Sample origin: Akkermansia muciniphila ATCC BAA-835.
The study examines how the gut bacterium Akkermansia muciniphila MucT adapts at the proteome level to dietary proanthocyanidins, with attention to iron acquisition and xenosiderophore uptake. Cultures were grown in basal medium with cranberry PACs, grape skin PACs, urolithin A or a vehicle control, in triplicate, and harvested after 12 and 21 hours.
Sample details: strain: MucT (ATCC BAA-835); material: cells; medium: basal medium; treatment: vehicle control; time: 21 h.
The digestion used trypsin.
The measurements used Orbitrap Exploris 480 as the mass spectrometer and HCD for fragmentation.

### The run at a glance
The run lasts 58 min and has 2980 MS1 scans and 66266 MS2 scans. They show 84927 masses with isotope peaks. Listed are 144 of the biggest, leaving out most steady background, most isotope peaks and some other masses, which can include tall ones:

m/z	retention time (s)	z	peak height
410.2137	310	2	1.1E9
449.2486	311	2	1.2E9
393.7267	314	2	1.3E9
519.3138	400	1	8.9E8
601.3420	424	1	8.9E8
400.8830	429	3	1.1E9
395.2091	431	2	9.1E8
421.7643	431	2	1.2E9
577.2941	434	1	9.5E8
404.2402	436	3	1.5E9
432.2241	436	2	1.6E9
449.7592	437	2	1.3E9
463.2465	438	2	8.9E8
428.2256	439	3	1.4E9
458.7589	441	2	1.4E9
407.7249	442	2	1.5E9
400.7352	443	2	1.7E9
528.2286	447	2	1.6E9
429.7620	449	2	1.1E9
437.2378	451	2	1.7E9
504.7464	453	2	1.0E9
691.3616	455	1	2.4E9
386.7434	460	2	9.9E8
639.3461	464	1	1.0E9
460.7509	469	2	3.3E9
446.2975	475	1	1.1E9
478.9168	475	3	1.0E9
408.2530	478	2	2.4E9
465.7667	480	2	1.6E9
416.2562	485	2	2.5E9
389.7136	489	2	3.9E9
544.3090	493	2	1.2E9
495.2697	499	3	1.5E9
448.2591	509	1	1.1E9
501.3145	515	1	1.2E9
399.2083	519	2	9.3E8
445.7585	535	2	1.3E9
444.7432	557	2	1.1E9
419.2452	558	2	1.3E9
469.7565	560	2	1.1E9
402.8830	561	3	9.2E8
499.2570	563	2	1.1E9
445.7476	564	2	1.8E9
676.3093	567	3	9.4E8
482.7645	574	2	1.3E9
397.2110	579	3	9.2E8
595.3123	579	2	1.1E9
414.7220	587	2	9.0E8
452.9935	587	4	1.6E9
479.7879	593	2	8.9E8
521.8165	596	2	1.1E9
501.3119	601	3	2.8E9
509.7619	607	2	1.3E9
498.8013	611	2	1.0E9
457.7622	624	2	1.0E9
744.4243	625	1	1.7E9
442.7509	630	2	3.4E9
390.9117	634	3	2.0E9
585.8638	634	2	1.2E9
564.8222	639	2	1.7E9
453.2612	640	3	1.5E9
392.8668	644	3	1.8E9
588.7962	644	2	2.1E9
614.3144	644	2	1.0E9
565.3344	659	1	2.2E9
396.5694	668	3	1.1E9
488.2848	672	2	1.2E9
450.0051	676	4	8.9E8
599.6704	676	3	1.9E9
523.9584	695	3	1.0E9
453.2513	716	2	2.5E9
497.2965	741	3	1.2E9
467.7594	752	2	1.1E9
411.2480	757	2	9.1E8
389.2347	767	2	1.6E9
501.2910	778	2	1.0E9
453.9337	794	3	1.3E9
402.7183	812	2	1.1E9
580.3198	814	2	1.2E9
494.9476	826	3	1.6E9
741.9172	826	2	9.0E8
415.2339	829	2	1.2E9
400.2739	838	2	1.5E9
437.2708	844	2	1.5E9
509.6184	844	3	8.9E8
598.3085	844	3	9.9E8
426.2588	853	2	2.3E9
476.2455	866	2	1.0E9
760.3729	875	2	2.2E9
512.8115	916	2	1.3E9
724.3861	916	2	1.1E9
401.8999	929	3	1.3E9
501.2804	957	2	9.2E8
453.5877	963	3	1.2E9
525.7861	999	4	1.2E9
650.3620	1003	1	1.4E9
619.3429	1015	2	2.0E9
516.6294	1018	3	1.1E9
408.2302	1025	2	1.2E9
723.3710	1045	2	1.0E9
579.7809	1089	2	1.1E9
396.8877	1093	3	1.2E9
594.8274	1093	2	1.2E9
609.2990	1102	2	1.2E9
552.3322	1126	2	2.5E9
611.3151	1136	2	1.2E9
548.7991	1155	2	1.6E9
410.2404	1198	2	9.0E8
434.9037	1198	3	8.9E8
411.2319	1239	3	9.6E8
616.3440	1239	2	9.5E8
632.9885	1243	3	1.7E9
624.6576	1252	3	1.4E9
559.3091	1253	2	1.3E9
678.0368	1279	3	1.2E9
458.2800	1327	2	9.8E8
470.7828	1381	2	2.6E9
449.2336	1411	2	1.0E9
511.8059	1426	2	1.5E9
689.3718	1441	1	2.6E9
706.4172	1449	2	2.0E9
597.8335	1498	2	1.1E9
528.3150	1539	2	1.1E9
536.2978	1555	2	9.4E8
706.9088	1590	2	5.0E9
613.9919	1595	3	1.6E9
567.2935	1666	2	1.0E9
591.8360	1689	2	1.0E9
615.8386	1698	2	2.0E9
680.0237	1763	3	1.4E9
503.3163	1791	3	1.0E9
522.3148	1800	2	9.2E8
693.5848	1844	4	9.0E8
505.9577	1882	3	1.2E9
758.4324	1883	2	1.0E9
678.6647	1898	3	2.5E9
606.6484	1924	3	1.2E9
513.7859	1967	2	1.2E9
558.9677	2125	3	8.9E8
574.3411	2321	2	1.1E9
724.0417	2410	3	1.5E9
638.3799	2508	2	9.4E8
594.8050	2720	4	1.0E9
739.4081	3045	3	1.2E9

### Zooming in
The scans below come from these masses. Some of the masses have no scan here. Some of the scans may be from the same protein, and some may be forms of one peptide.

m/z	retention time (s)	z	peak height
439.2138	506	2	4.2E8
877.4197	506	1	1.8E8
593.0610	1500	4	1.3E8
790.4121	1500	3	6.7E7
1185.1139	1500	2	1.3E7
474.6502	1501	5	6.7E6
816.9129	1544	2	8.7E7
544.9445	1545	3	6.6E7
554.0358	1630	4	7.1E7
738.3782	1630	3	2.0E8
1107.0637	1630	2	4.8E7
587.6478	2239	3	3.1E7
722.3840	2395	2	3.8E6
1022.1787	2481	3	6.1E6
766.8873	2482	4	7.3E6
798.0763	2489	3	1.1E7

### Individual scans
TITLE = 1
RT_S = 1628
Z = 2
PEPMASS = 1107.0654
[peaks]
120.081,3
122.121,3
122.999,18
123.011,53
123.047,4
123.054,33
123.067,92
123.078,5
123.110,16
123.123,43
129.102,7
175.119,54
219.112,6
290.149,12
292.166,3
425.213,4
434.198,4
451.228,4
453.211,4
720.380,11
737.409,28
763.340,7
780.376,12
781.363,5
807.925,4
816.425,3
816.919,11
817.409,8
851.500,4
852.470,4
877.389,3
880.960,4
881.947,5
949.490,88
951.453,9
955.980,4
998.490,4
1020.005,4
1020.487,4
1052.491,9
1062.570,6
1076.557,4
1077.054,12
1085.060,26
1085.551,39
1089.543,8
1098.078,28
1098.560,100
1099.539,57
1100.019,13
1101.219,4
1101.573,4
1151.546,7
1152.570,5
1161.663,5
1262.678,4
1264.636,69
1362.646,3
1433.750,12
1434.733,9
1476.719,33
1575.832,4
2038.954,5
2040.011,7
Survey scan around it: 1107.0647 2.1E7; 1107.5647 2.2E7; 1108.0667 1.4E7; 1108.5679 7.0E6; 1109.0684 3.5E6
Marked peaks:
m/z 120.08: imm. F
m/z 175.12: y1
m/z 219.11: b2
m/z 290.15: b3
m/z 292.17: int YK
m/z 434.20: y3-NH3
m/z 451.23: y3
m/z 453.21: b4
m/z 720.38: b6-NH3
m/z 737.41: b6
m/z 763.34: y6-NH3
m/z 780.38: y6
m/z 807.93: b15-NH3++
m/z 816.43: b15++
m/z 816.92: y14++
m/z 877.39: y7-NH3
m/z 880.96: y15++
m/z 881.95: b16++
m/z 949.49: b8
m/z 951.45: y8
m/z 1020.01: b18++
m/z 1052.49: y9
m/z 1062.57: b9
m/z 1098.56: precursor-NH3++
m/z 1151.55: y10
m/z 1161.66: b10
m/z 1262.68: b11
m/z 1264.64: y11
m/z 1362.65: y12-NH3
m/z 1433.75: b13
m/z 1476.72: y13
Matches:
#1 FAAYKRPDLVTGNPTMFER - 99%
Source protein: Alpha-glucan phosphorylase (Amuc_0235, B2UMC9)

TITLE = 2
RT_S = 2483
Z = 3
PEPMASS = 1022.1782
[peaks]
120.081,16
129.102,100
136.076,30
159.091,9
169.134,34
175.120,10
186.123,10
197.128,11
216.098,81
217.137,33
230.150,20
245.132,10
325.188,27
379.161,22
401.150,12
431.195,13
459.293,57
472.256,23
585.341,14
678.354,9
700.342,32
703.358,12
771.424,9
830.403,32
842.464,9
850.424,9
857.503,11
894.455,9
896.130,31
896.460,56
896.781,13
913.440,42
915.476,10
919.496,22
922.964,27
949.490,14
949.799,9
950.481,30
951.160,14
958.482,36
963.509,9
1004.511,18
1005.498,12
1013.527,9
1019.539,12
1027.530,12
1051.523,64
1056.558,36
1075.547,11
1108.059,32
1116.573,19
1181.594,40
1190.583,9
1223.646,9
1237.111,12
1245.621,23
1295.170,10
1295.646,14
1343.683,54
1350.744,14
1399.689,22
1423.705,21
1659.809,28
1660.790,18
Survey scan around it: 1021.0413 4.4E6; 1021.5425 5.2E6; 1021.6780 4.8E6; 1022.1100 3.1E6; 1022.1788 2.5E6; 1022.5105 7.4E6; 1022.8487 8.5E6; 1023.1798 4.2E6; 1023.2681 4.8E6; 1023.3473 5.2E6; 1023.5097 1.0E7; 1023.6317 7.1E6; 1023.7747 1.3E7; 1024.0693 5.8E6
Marked peaks:
m/z 120.08: imm. F
m/z 136.08: imm. Y
m/z 159.09: imm. W
m/z 169.13: int PV-CO
m/z 175.12: y1
m/z 186.12: int GK
m/z 197.13: int PV
m/z 216.10: b2
m/z 325.19: int PVQ
m/z 379.16: b3
m/z 472.26: int PVQF
m/z 585.34: int PVQFI
m/z 678.35: y5
m/z 700.34: y12++
m/z 703.36: b12++
m/z 771.42: int PVQFIW
m/z 830.40: y14++
m/z 850.42: b7
m/z 894.46: y15++
m/z 896.13: y23+++
m/z 896.46: y23+++ M+1
m/z 919.50: y8
m/z 922.96: y16++
m/z 949.49: y17-H2O++
m/z 950.48: y24+++
m/z 958.48: y17++
m/z 963.51: b8
m/z 1051.52: y18++
m/z 1056.56: y9
m/z 1108.06: y19++
m/z 1181.59: y20++
m/z 1237.11: y21-NH3++
m/z 1245.62: y21++
m/z 1295.17: y22++
m/z 1343.68: y23++
m/z 1399.69: y12
m/z 1659.81: y14
Matches:
#1 TNYPVQFIWAGKPYPMDHGAIEIFNR - 99%
Source protein: Alpha-glucan phosphorylase (Amuc_0235, B2UMC9)

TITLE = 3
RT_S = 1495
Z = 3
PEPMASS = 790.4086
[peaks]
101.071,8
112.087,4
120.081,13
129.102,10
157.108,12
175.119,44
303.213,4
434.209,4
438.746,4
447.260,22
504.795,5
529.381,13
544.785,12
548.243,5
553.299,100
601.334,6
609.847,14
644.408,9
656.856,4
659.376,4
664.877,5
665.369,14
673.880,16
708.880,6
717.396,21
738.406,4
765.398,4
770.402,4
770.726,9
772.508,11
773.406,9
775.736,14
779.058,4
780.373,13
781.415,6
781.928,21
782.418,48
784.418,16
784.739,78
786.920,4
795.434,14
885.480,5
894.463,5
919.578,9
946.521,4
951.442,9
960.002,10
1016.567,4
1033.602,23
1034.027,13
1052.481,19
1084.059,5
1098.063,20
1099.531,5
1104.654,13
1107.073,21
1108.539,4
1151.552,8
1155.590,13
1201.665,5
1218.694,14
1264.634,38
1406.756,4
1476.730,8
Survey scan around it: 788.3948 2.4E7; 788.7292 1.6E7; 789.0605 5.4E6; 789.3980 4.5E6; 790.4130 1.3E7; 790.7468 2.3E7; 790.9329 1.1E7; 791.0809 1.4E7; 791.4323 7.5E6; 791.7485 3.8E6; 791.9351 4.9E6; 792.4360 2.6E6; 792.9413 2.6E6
Against scan 1, this peptide measures about 156.09 Da heavier. Shared peaks include scan 1's y1, y6, y8, y9, y10, y11 and y13. Shifted by that mass, divided by the ion's charge: that scan's b16++ to 960.00 (b17++ here), b18++ to 1098.06 (b19++ here).
Marked peaks:
m/z 112.09: imm. R-NH3
m/z 120.08: imm. F
m/z 157.11: y1-H2O
m/z 175.12: y1
m/z 434.21: y3-NH3
m/z 438.75: b7-NH3++
m/z 447.26: b7++
m/z 544.79: b9-NH3++
m/z 553.30: b9++
m/z 601.33: b10-NH3++
m/z 609.85: b10++
m/z 659.38: b11++
m/z 738.41: b13++
m/z 780.37: y6
m/z 784.42: precursor-H2O+++
m/z 784.74: precursor-NH3+++
m/z 786.92: b14-NH3++
m/z 795.43: b14++
m/z 885.48: b16-H2O++
m/z 951.44: y8
m/z 960.00: b17++
m/z 1052.48: y9
m/z 1098.06: b19++
m/z 1107.07: y19++
m/z 1151.55: y10
m/z 1201.67: b10-NH3
m/z 1218.69: b10
m/z 1264.63: y11
m/z 1476.73: y13
Matches:
#1 RFAAYKRPDLVTGNPTMFER - 90%
Source protein: Alpha-glucan phosphorylase (Amuc_0235, B2UMC9)
Another precursor seems to contribute: FSQNANFKDLLKR (2+, m/z 790.93): y2 303.21, y4 529.38, b5 548.24, y5 644.41, y6 772.51, y7 919.58, y9 1104.65

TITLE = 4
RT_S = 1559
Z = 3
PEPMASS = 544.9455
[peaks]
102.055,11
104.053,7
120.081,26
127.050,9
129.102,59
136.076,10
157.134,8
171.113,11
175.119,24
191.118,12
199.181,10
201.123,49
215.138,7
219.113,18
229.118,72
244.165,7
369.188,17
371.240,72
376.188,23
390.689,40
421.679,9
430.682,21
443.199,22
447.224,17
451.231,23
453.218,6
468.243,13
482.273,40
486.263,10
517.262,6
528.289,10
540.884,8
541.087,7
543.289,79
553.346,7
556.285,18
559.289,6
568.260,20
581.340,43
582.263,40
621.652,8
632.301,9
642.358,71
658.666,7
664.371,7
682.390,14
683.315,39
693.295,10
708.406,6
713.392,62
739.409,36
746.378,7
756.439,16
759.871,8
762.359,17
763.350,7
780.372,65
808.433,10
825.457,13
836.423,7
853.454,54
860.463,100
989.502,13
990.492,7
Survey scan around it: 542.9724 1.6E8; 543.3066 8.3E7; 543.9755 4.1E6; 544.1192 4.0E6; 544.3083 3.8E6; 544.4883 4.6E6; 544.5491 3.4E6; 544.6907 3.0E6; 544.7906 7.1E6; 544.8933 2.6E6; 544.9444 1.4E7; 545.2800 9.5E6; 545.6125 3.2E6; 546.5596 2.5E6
Against scan 1, this peptide measures about 580.30 Da lighter. Recurring here: scan 1's y1, y3 and y6. Shifted by that mass: that scan's b8 to 369.19 (b3 here), b9 to 482.27 (b4 here), b11 to 682.39 (b6 here), b13 to 853.45 (b8 here).
Marked peaks:
m/z 102.06: imm. E
m/z 104.05: imm. M
m/z 120.08: imm. F
m/z 175.12: y1
m/z 369.19: b3
m/z 390.69: y6++
m/z 451.23: y3
m/z 482.27: b4
m/z 553.35: a5
m/z 581.34: b5
m/z 682.39: b6
m/z 683.32: y5
m/z 739.41: b7
m/z 762.36: y6-H2O
m/z 763.35: y6-NH3
m/z 780.37: y6
m/z 825.46: a8
m/z 836.42: b8-NH3
m/z 853.45: b8
Matches:
#1 RPDLVTGNPTMFER - 99%
Source protein: Alpha-glucan phosphorylase (Amuc_0235, B2UMC9)
Another precursor seems to contribute: VEFAVGDPVR (2+, m/z 544.79): b2 229.12, y3 371.24, b3 376.19, b4 447.22, y5 543.29, y6 642.36, y7 713.39, y8 860.46, y9 989.50

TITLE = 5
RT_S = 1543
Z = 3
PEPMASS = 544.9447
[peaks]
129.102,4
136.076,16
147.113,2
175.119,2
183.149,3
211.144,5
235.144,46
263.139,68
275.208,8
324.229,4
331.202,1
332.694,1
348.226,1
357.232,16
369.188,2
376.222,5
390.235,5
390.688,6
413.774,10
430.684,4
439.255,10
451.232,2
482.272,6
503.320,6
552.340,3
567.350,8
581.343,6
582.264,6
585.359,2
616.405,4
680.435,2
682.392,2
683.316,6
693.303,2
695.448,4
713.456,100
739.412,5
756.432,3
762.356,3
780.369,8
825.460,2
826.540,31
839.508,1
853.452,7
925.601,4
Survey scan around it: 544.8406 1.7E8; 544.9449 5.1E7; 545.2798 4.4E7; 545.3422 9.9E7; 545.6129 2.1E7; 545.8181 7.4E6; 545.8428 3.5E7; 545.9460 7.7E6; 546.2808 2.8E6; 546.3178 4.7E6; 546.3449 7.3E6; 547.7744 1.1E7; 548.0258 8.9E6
The same precursor as scan 4 and at about the same time. The peaks in common include scan 4's b6, b7, b8, y1, y3, y5, y6 and y6++.
Marked peaks:
m/z 175.12: y1
m/z 332.69: b6-H2O++
m/z 369.19: b3
m/z 390.69: y6++
m/z 451.23: y3
m/z 482.27: b4
m/z 581.34: b5
m/z 582.26: y4
m/z 682.39: b6
m/z 683.32: y5
m/z 739.41: b7
m/z 762.36: y6-H2O
m/z 780.37: y6
m/z 825.46: a8
m/z 853.45: b8
Matches:
#1 RPDLVTGNPTMFER - 90%
Source protein: Alpha-glucan phosphorylase (Amuc_0235, B2UMC9)
Another precursor seems to contribute: YVIPIIDKK (2+, m/z 544.84): y1 147.11, b2 263.14, y2 275.21, b3 376.22, y3 390.24, y4 503.32, y5 616.41, y6 713.46, y7 826.54, y8 925.60

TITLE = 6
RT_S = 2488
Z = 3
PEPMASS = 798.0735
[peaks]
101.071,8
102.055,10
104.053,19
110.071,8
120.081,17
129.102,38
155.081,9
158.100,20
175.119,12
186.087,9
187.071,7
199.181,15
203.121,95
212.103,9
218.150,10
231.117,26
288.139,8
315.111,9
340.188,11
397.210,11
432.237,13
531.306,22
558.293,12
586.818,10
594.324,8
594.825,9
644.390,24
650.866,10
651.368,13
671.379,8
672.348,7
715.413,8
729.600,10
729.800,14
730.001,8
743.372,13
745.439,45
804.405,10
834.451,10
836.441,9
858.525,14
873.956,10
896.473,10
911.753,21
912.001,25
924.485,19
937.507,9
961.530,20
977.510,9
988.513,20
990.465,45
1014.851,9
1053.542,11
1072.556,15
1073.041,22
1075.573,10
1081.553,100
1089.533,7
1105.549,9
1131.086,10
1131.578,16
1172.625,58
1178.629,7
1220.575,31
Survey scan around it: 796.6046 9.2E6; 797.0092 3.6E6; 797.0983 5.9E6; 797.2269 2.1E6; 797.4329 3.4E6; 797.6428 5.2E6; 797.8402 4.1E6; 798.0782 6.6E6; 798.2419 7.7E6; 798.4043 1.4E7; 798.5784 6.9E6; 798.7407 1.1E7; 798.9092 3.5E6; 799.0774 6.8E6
Marked peaks:
m/z 101.07: imm. Q
m/z 102.06: imm. E
m/z 104.05: imm. M
m/z 120.08: imm. F
m/z 175.12: y1
m/z 187.07: int GE
m/z 203.12: a2
m/z 212.10: int PN
m/z 231.12: b2
m/z 288.14: b3
m/z 315.11: int PNC
m/z 432.24: y3
m/z 531.31: y4
m/z 586.82: y10++
m/z 644.39: y5
m/z 745.44: y6
m/z 836.44: y14-H2O++
m/z 858.53: y7
m/z 873.96: y15++
m/z 924.49: y16++
m/z 961.53: y8
m/z 988.51: y17++
m/z 1073.04: y19-NH3++
m/z 1075.57: y9
m/z 1081.55: y19++
m/z 1105.55: b10
m/z 1131.09: y20++
m/z 1131.58: y20++ M+1
m/z 1172.63: y10
m/z 1220.58: b11
Matches:
#1 MVGEQTGRVFDPNCLTIVWAR - 99%
Source protein: Alpha-glucan phosphorylase (Amuc_0235, B2UMC9)

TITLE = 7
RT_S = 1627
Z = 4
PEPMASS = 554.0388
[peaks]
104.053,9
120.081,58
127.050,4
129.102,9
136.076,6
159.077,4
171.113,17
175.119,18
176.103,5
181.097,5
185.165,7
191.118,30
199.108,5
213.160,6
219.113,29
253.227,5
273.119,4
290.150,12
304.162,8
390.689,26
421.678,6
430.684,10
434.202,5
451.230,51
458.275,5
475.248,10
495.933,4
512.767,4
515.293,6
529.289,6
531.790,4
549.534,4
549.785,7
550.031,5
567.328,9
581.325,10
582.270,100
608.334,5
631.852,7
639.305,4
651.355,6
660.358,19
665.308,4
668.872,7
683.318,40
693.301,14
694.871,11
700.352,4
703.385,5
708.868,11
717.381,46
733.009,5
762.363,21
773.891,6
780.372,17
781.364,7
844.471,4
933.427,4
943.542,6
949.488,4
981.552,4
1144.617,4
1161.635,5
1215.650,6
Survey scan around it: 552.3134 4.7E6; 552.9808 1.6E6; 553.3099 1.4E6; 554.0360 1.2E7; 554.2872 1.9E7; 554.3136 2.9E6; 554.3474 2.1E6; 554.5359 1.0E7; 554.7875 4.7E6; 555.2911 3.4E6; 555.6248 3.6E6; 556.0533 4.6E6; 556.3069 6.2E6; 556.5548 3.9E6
Same neutral mass as scan 1, at another charge and at about the same time. The peaks in common include that scan's b2, b3, b8, y1, y3 and y6.
Marked peaks:
m/z 104.05: imm. M
m/z 120.08: imm. F
m/z 136.08: imm. Y
m/z 159.08: int TG
m/z 171.11: int PT-CO
m/z 175.12: y1
m/z 181.10: int PT-H2O
m/z 185.17: int LV-CO
m/z 191.12: a2
m/z 199.11: int PT
m/z 213.16: int LV
m/z 219.11: b2
m/z 273.12: int TGN
m/z 290.15: b3
m/z 304.16: y2
m/z 390.69: y6++
m/z 434.20: y3-NH3
m/z 451.23: y3
m/z 475.25: b8++
m/z 531.79: b9++
m/z 549.53: precursor-H2O++++
m/z 549.79: precursor-H2O++++ M+1
m/z 550.03: precursor-H2O++++ M+2
m/z 581.33: b10++
m/z 582.27: y4
m/z 631.85: b11++
m/z 651.36: b12-H2O++
m/z 660.36: b12++
m/z 665.31: y5-H2O
m/z 683.32: y5
m/z 708.87: b13-NH3++
m/z 717.38: b13++
m/z 762.36: y6-H2O
m/z 780.37: y6
m/z 933.43: y8-H2O
m/z 949.49: b8
m/z 1144.62: b10-NH3
m/z 1161.64: b10
Matches:
#1 FAAYKRPDLVTGNPTMFER - 99%
Source protein: Alpha-glucan phosphorylase (Amuc_0235, B2UMC9)

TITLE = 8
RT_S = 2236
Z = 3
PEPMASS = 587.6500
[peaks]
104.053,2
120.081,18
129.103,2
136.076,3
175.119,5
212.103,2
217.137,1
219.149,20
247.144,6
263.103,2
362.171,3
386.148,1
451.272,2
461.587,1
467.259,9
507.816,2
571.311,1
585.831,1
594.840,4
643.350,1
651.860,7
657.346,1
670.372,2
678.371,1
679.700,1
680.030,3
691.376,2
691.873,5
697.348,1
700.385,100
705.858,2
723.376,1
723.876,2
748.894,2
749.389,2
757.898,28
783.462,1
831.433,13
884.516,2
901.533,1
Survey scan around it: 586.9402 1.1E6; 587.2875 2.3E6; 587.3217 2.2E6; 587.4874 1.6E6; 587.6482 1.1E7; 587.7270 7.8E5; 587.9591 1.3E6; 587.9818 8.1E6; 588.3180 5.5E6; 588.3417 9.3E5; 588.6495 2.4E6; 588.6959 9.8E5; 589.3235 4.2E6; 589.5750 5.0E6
Marked peaks:
m/z 120.08: imm. F
m/z 175.12: y1
m/z 212.10: int PN
m/z 219.15: a2
m/z 247.14: b2
m/z 263.10: int FD
m/z 362.17: b3
m/z 386.15: int PNC[+71.0371]
m/z 451.27: y7++
m/z 467.26: y11+++
m/z 507.82: y8++
m/z 571.31: y4-NH3
m/z 585.83: y9-H2O++
m/z 594.84: y9++
m/z 643.35: y10-NH3++
m/z 651.86: y10++
m/z 670.37: y5-NH3
m/z 691.38: y11-H2O++
m/z 691.87: y11-NH3++
m/z 700.39: y11++
m/z 748.89: y12-H2O++
m/z 749.39: y12-NH3++
m/z 757.90: y12++
m/z 783.46: y6-NH3
m/z 831.43: y13++
m/z 884.52: y7-NH3
m/z 901.53: y7
Matches:
#1 VFDPNC[+71.0371]LTIVWARR - 90%
Source protein: Alpha-glucan phosphorylase (Amuc_0235, B2UMC9)

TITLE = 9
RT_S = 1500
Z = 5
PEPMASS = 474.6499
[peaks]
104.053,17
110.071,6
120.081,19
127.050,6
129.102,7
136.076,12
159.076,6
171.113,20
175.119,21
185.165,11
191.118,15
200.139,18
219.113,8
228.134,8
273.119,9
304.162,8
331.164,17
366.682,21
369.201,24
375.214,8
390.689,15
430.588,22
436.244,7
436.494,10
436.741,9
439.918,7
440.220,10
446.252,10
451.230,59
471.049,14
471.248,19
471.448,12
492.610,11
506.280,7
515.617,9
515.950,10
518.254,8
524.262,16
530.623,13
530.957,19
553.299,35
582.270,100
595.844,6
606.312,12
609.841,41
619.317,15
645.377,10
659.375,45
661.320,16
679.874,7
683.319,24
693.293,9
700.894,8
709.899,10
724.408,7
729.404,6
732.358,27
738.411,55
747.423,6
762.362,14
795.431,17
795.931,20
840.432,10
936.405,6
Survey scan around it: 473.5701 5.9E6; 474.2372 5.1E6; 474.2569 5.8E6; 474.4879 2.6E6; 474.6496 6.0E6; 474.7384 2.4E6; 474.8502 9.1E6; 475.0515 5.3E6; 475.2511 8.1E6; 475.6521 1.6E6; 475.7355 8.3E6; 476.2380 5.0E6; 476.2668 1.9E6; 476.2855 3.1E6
The same neutral mass as scan 3, in a different charge state and at about the same time. The peaks in common include scan 3's b9++, b10++, b11++, b13++, b14++ and y1.
Marked peaks:
m/z 104.05: imm. M
m/z 120.08: imm. F
m/z 136.08: imm. Y
m/z 159.08: int TG
m/z 175.12: y1
m/z 191.12: int FA-CO
m/z 219.11: int FA
m/z 273.12: int TGN
m/z 304.16: y2
m/z 375.21: b3
m/z 390.69: y6++
m/z 439.92: b11+++
m/z 446.25: b4
m/z 451.23: y3
m/z 471.05: precursor-H2O^5
m/z 471.25: precursor-NH3^5
m/z 471.45: precursor-NH3^5 M+1
m/z 492.61: b13+++
m/z 530.62: b14+++
m/z 530.96: b14+++ M+1
m/z 553.30: b9++
m/z 582.27: y4
m/z 609.84: b10++
m/z 659.38: b11++
m/z 683.32: y5
m/z 700.89: b12-H2O++
m/z 709.90: b12++
m/z 729.40: b13-H2O++
m/z 738.41: b13++
m/z 762.36: y6-H2O
m/z 795.43: b14++
m/z 795.93: b14++ M+1
Matches:
#1 RFAAYKRPDLVTGNPTMFER - 99%
Source protein: Alpha-glucan phosphorylase (Amuc_0235, B2UMC9)

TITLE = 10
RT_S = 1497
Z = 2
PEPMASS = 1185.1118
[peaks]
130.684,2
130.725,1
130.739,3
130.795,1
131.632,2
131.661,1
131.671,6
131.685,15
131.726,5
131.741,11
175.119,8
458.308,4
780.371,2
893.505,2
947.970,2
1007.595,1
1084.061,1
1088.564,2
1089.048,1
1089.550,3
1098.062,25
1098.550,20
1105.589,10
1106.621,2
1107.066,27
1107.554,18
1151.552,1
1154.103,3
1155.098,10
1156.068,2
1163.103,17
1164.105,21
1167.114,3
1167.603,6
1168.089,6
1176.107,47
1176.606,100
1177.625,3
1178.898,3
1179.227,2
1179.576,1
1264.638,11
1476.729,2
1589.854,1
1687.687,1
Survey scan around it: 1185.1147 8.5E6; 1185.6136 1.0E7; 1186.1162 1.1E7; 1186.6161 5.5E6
The same neutral mass as scan 3, in a different charge state and at about the same time. Shared peaks include that scan's b19++, y1, y6, y10, y11, y13 and y19++.
Marked peaks:
m/z 175.12: y1
m/z 780.37: y6
m/z 893.51: b7
m/z 1088.56: b9-NH3
m/z 1089.05: b19-H2O++
m/z 1089.55: b19-NH3++
m/z 1098.06: b19++
m/z 1098.55: y19-NH3++
m/z 1105.59: b9
m/z 1107.07: y19++
m/z 1151.55: y10
m/z 1176.11: precursor-H2O++
m/z 1176.61: precursor-NH3++
m/z 1264.64: y11
m/z 1476.73: y13
m/z 1589.85: b14
Matches:
#1 RFAAYKRPDLVTGNPTMFER - 90%
Source protein: Alpha-glucan phosphorylase (Amuc_0235, B2UMC9)

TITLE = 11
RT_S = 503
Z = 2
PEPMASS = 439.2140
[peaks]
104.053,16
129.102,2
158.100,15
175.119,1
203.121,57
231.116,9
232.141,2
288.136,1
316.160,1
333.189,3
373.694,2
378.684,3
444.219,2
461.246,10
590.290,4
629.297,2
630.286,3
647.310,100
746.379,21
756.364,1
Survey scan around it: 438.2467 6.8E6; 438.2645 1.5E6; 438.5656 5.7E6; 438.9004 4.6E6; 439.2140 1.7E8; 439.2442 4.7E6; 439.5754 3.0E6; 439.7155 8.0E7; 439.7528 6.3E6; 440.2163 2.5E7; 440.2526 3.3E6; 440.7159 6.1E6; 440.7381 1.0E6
Against scan 6, this peptide measures about 1514.79 Da lighter. Recurring here: that scan's b2, b3 and y1. Moved by the same mass, divided by the ion's charge: that scan's y20++ to 373.69 (y7++ here).
Marked peaks:
m/z 104.05: imm. M
m/z 175.12: y1
m/z 203.12: a2
m/z 231.12: b2
m/z 232.14: y2
m/z 288.14: b3
m/z 316.16: y3-NH3
m/z 333.19: y3
m/z 373.69: y7++
m/z 444.22: y4-NH3
m/z 461.25: y4
m/z 590.29: y5
m/z 629.30: y6-H2O
m/z 630.29: y6-NH3
m/z 647.31: y6
m/z 746.38: y7
Matches:
#1 MVGEQTGR - 99%
Source protein: Alpha-glucan phosphorylase (Amuc_0235, B2UMC9)

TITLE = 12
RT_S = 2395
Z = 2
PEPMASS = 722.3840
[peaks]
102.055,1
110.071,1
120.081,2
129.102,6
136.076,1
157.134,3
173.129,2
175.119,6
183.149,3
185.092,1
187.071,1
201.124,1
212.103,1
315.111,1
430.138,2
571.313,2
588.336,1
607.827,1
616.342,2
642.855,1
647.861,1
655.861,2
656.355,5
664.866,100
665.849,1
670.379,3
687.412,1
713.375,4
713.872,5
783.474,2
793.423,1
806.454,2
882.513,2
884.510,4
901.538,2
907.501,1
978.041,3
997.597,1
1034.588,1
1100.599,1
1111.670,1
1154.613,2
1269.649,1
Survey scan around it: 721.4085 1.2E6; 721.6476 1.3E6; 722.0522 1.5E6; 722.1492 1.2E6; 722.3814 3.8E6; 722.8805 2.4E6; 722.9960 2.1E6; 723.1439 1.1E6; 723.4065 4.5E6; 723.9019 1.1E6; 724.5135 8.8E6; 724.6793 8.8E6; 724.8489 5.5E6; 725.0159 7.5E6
Marked peaks:
m/z 175.12: y1
m/z 185.09: a2
m/z 212.10: int PN
m/z 315.11: int PNC
m/z 430.14: b4
m/z 571.31: y4-NH3
m/z 588.34: y4
m/z 607.83: y10-NH3++
m/z 616.34: y10++
m/z 655.86: y11-H2O++
m/z 656.36: y11-NH3++
m/z 664.87: y11++
m/z 670.38: y5-NH3
m/z 687.41: y5
m/z 713.38: precursor-H2O++
m/z 713.87: precursor-NH3++
m/z 783.47: y6-NH3
m/z 884.51: y7-NH3
m/z 901.54: y7
m/z 997.60: y8-NH3
m/z 1100.60: y9-NH3
m/z 1269.65: b11
Matches:
#1 DPNCLTIVWARR - 99%
Source protein: Alpha-glucan phosphorylase (Amuc_0235, B2UMC9)

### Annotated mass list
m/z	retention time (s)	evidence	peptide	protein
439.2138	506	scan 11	MVGEQTGR	Alpha-glucan phosphorylase (B2UMC9)
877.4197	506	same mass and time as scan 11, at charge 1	MVGEQTGR	Alpha-glucan phosphorylase (B2UMC9)
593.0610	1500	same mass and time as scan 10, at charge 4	RFAAYKRPDLVTGNPTMFER	Alpha-glucan phosphorylase (B2UMC9)
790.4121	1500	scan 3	RFAAYKRPDLVTGNPTMFER	Alpha-glucan phosphorylase (B2UMC9)
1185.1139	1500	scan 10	RFAAYKRPDLVTGNPTMFER	Alpha-glucan phosphorylase (B2UMC9)
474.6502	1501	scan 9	RFAAYKRPDLVTGNPTMFER	Alpha-glucan phosphorylase (B2UMC9)
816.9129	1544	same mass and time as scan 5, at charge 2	RPDLVTGNPTMFER	Alpha-glucan phosphorylase (B2UMC9)
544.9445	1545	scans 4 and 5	RPDLVTGNPTMFER	Alpha-glucan phosphorylase (B2UMC9)
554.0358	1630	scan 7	FAAYKRPDLVTGNPTMFER	Alpha-glucan phosphorylase (B2UMC9)
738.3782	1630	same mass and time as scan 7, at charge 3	FAAYKRPDLVTGNPTMFER	Alpha-glucan phosphorylase (B2UMC9)
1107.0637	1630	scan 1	FAAYKRPDLVTGNPTMFER	Alpha-glucan phosphorylase (B2UMC9)
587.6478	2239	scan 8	VFDPNC[+71.0371]LTIVWARR	Alpha-glucan phosphorylase (B2UMC9)
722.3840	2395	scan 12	DPNCLTIVWARR	Alpha-glucan phosphorylase (B2UMC9)
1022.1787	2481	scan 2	TNYPVQFIWAGKPYPMDHGAIEIFNR	Alpha-glucan phosphorylase (B2UMC9)
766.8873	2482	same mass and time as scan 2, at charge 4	TNYPVQFIWAGKPYPMDHGAIEIFNR	Alpha-glucan phosphorylase (B2UMC9)
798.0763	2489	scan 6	MVGEQTGRVFDPNCLTIVWAR	Alpha-glucan phosphorylase (B2UMC9)

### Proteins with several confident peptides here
- Scans 1, 2, 3, 4, 5, 6, 7, 8, 9, 10, 11 and 12: 8 peptides of Alpha-glucan phosphorylase (Amuc_0235, B2UMC9). These scans cover residues 336-376 and 381-406 of its 554 residues.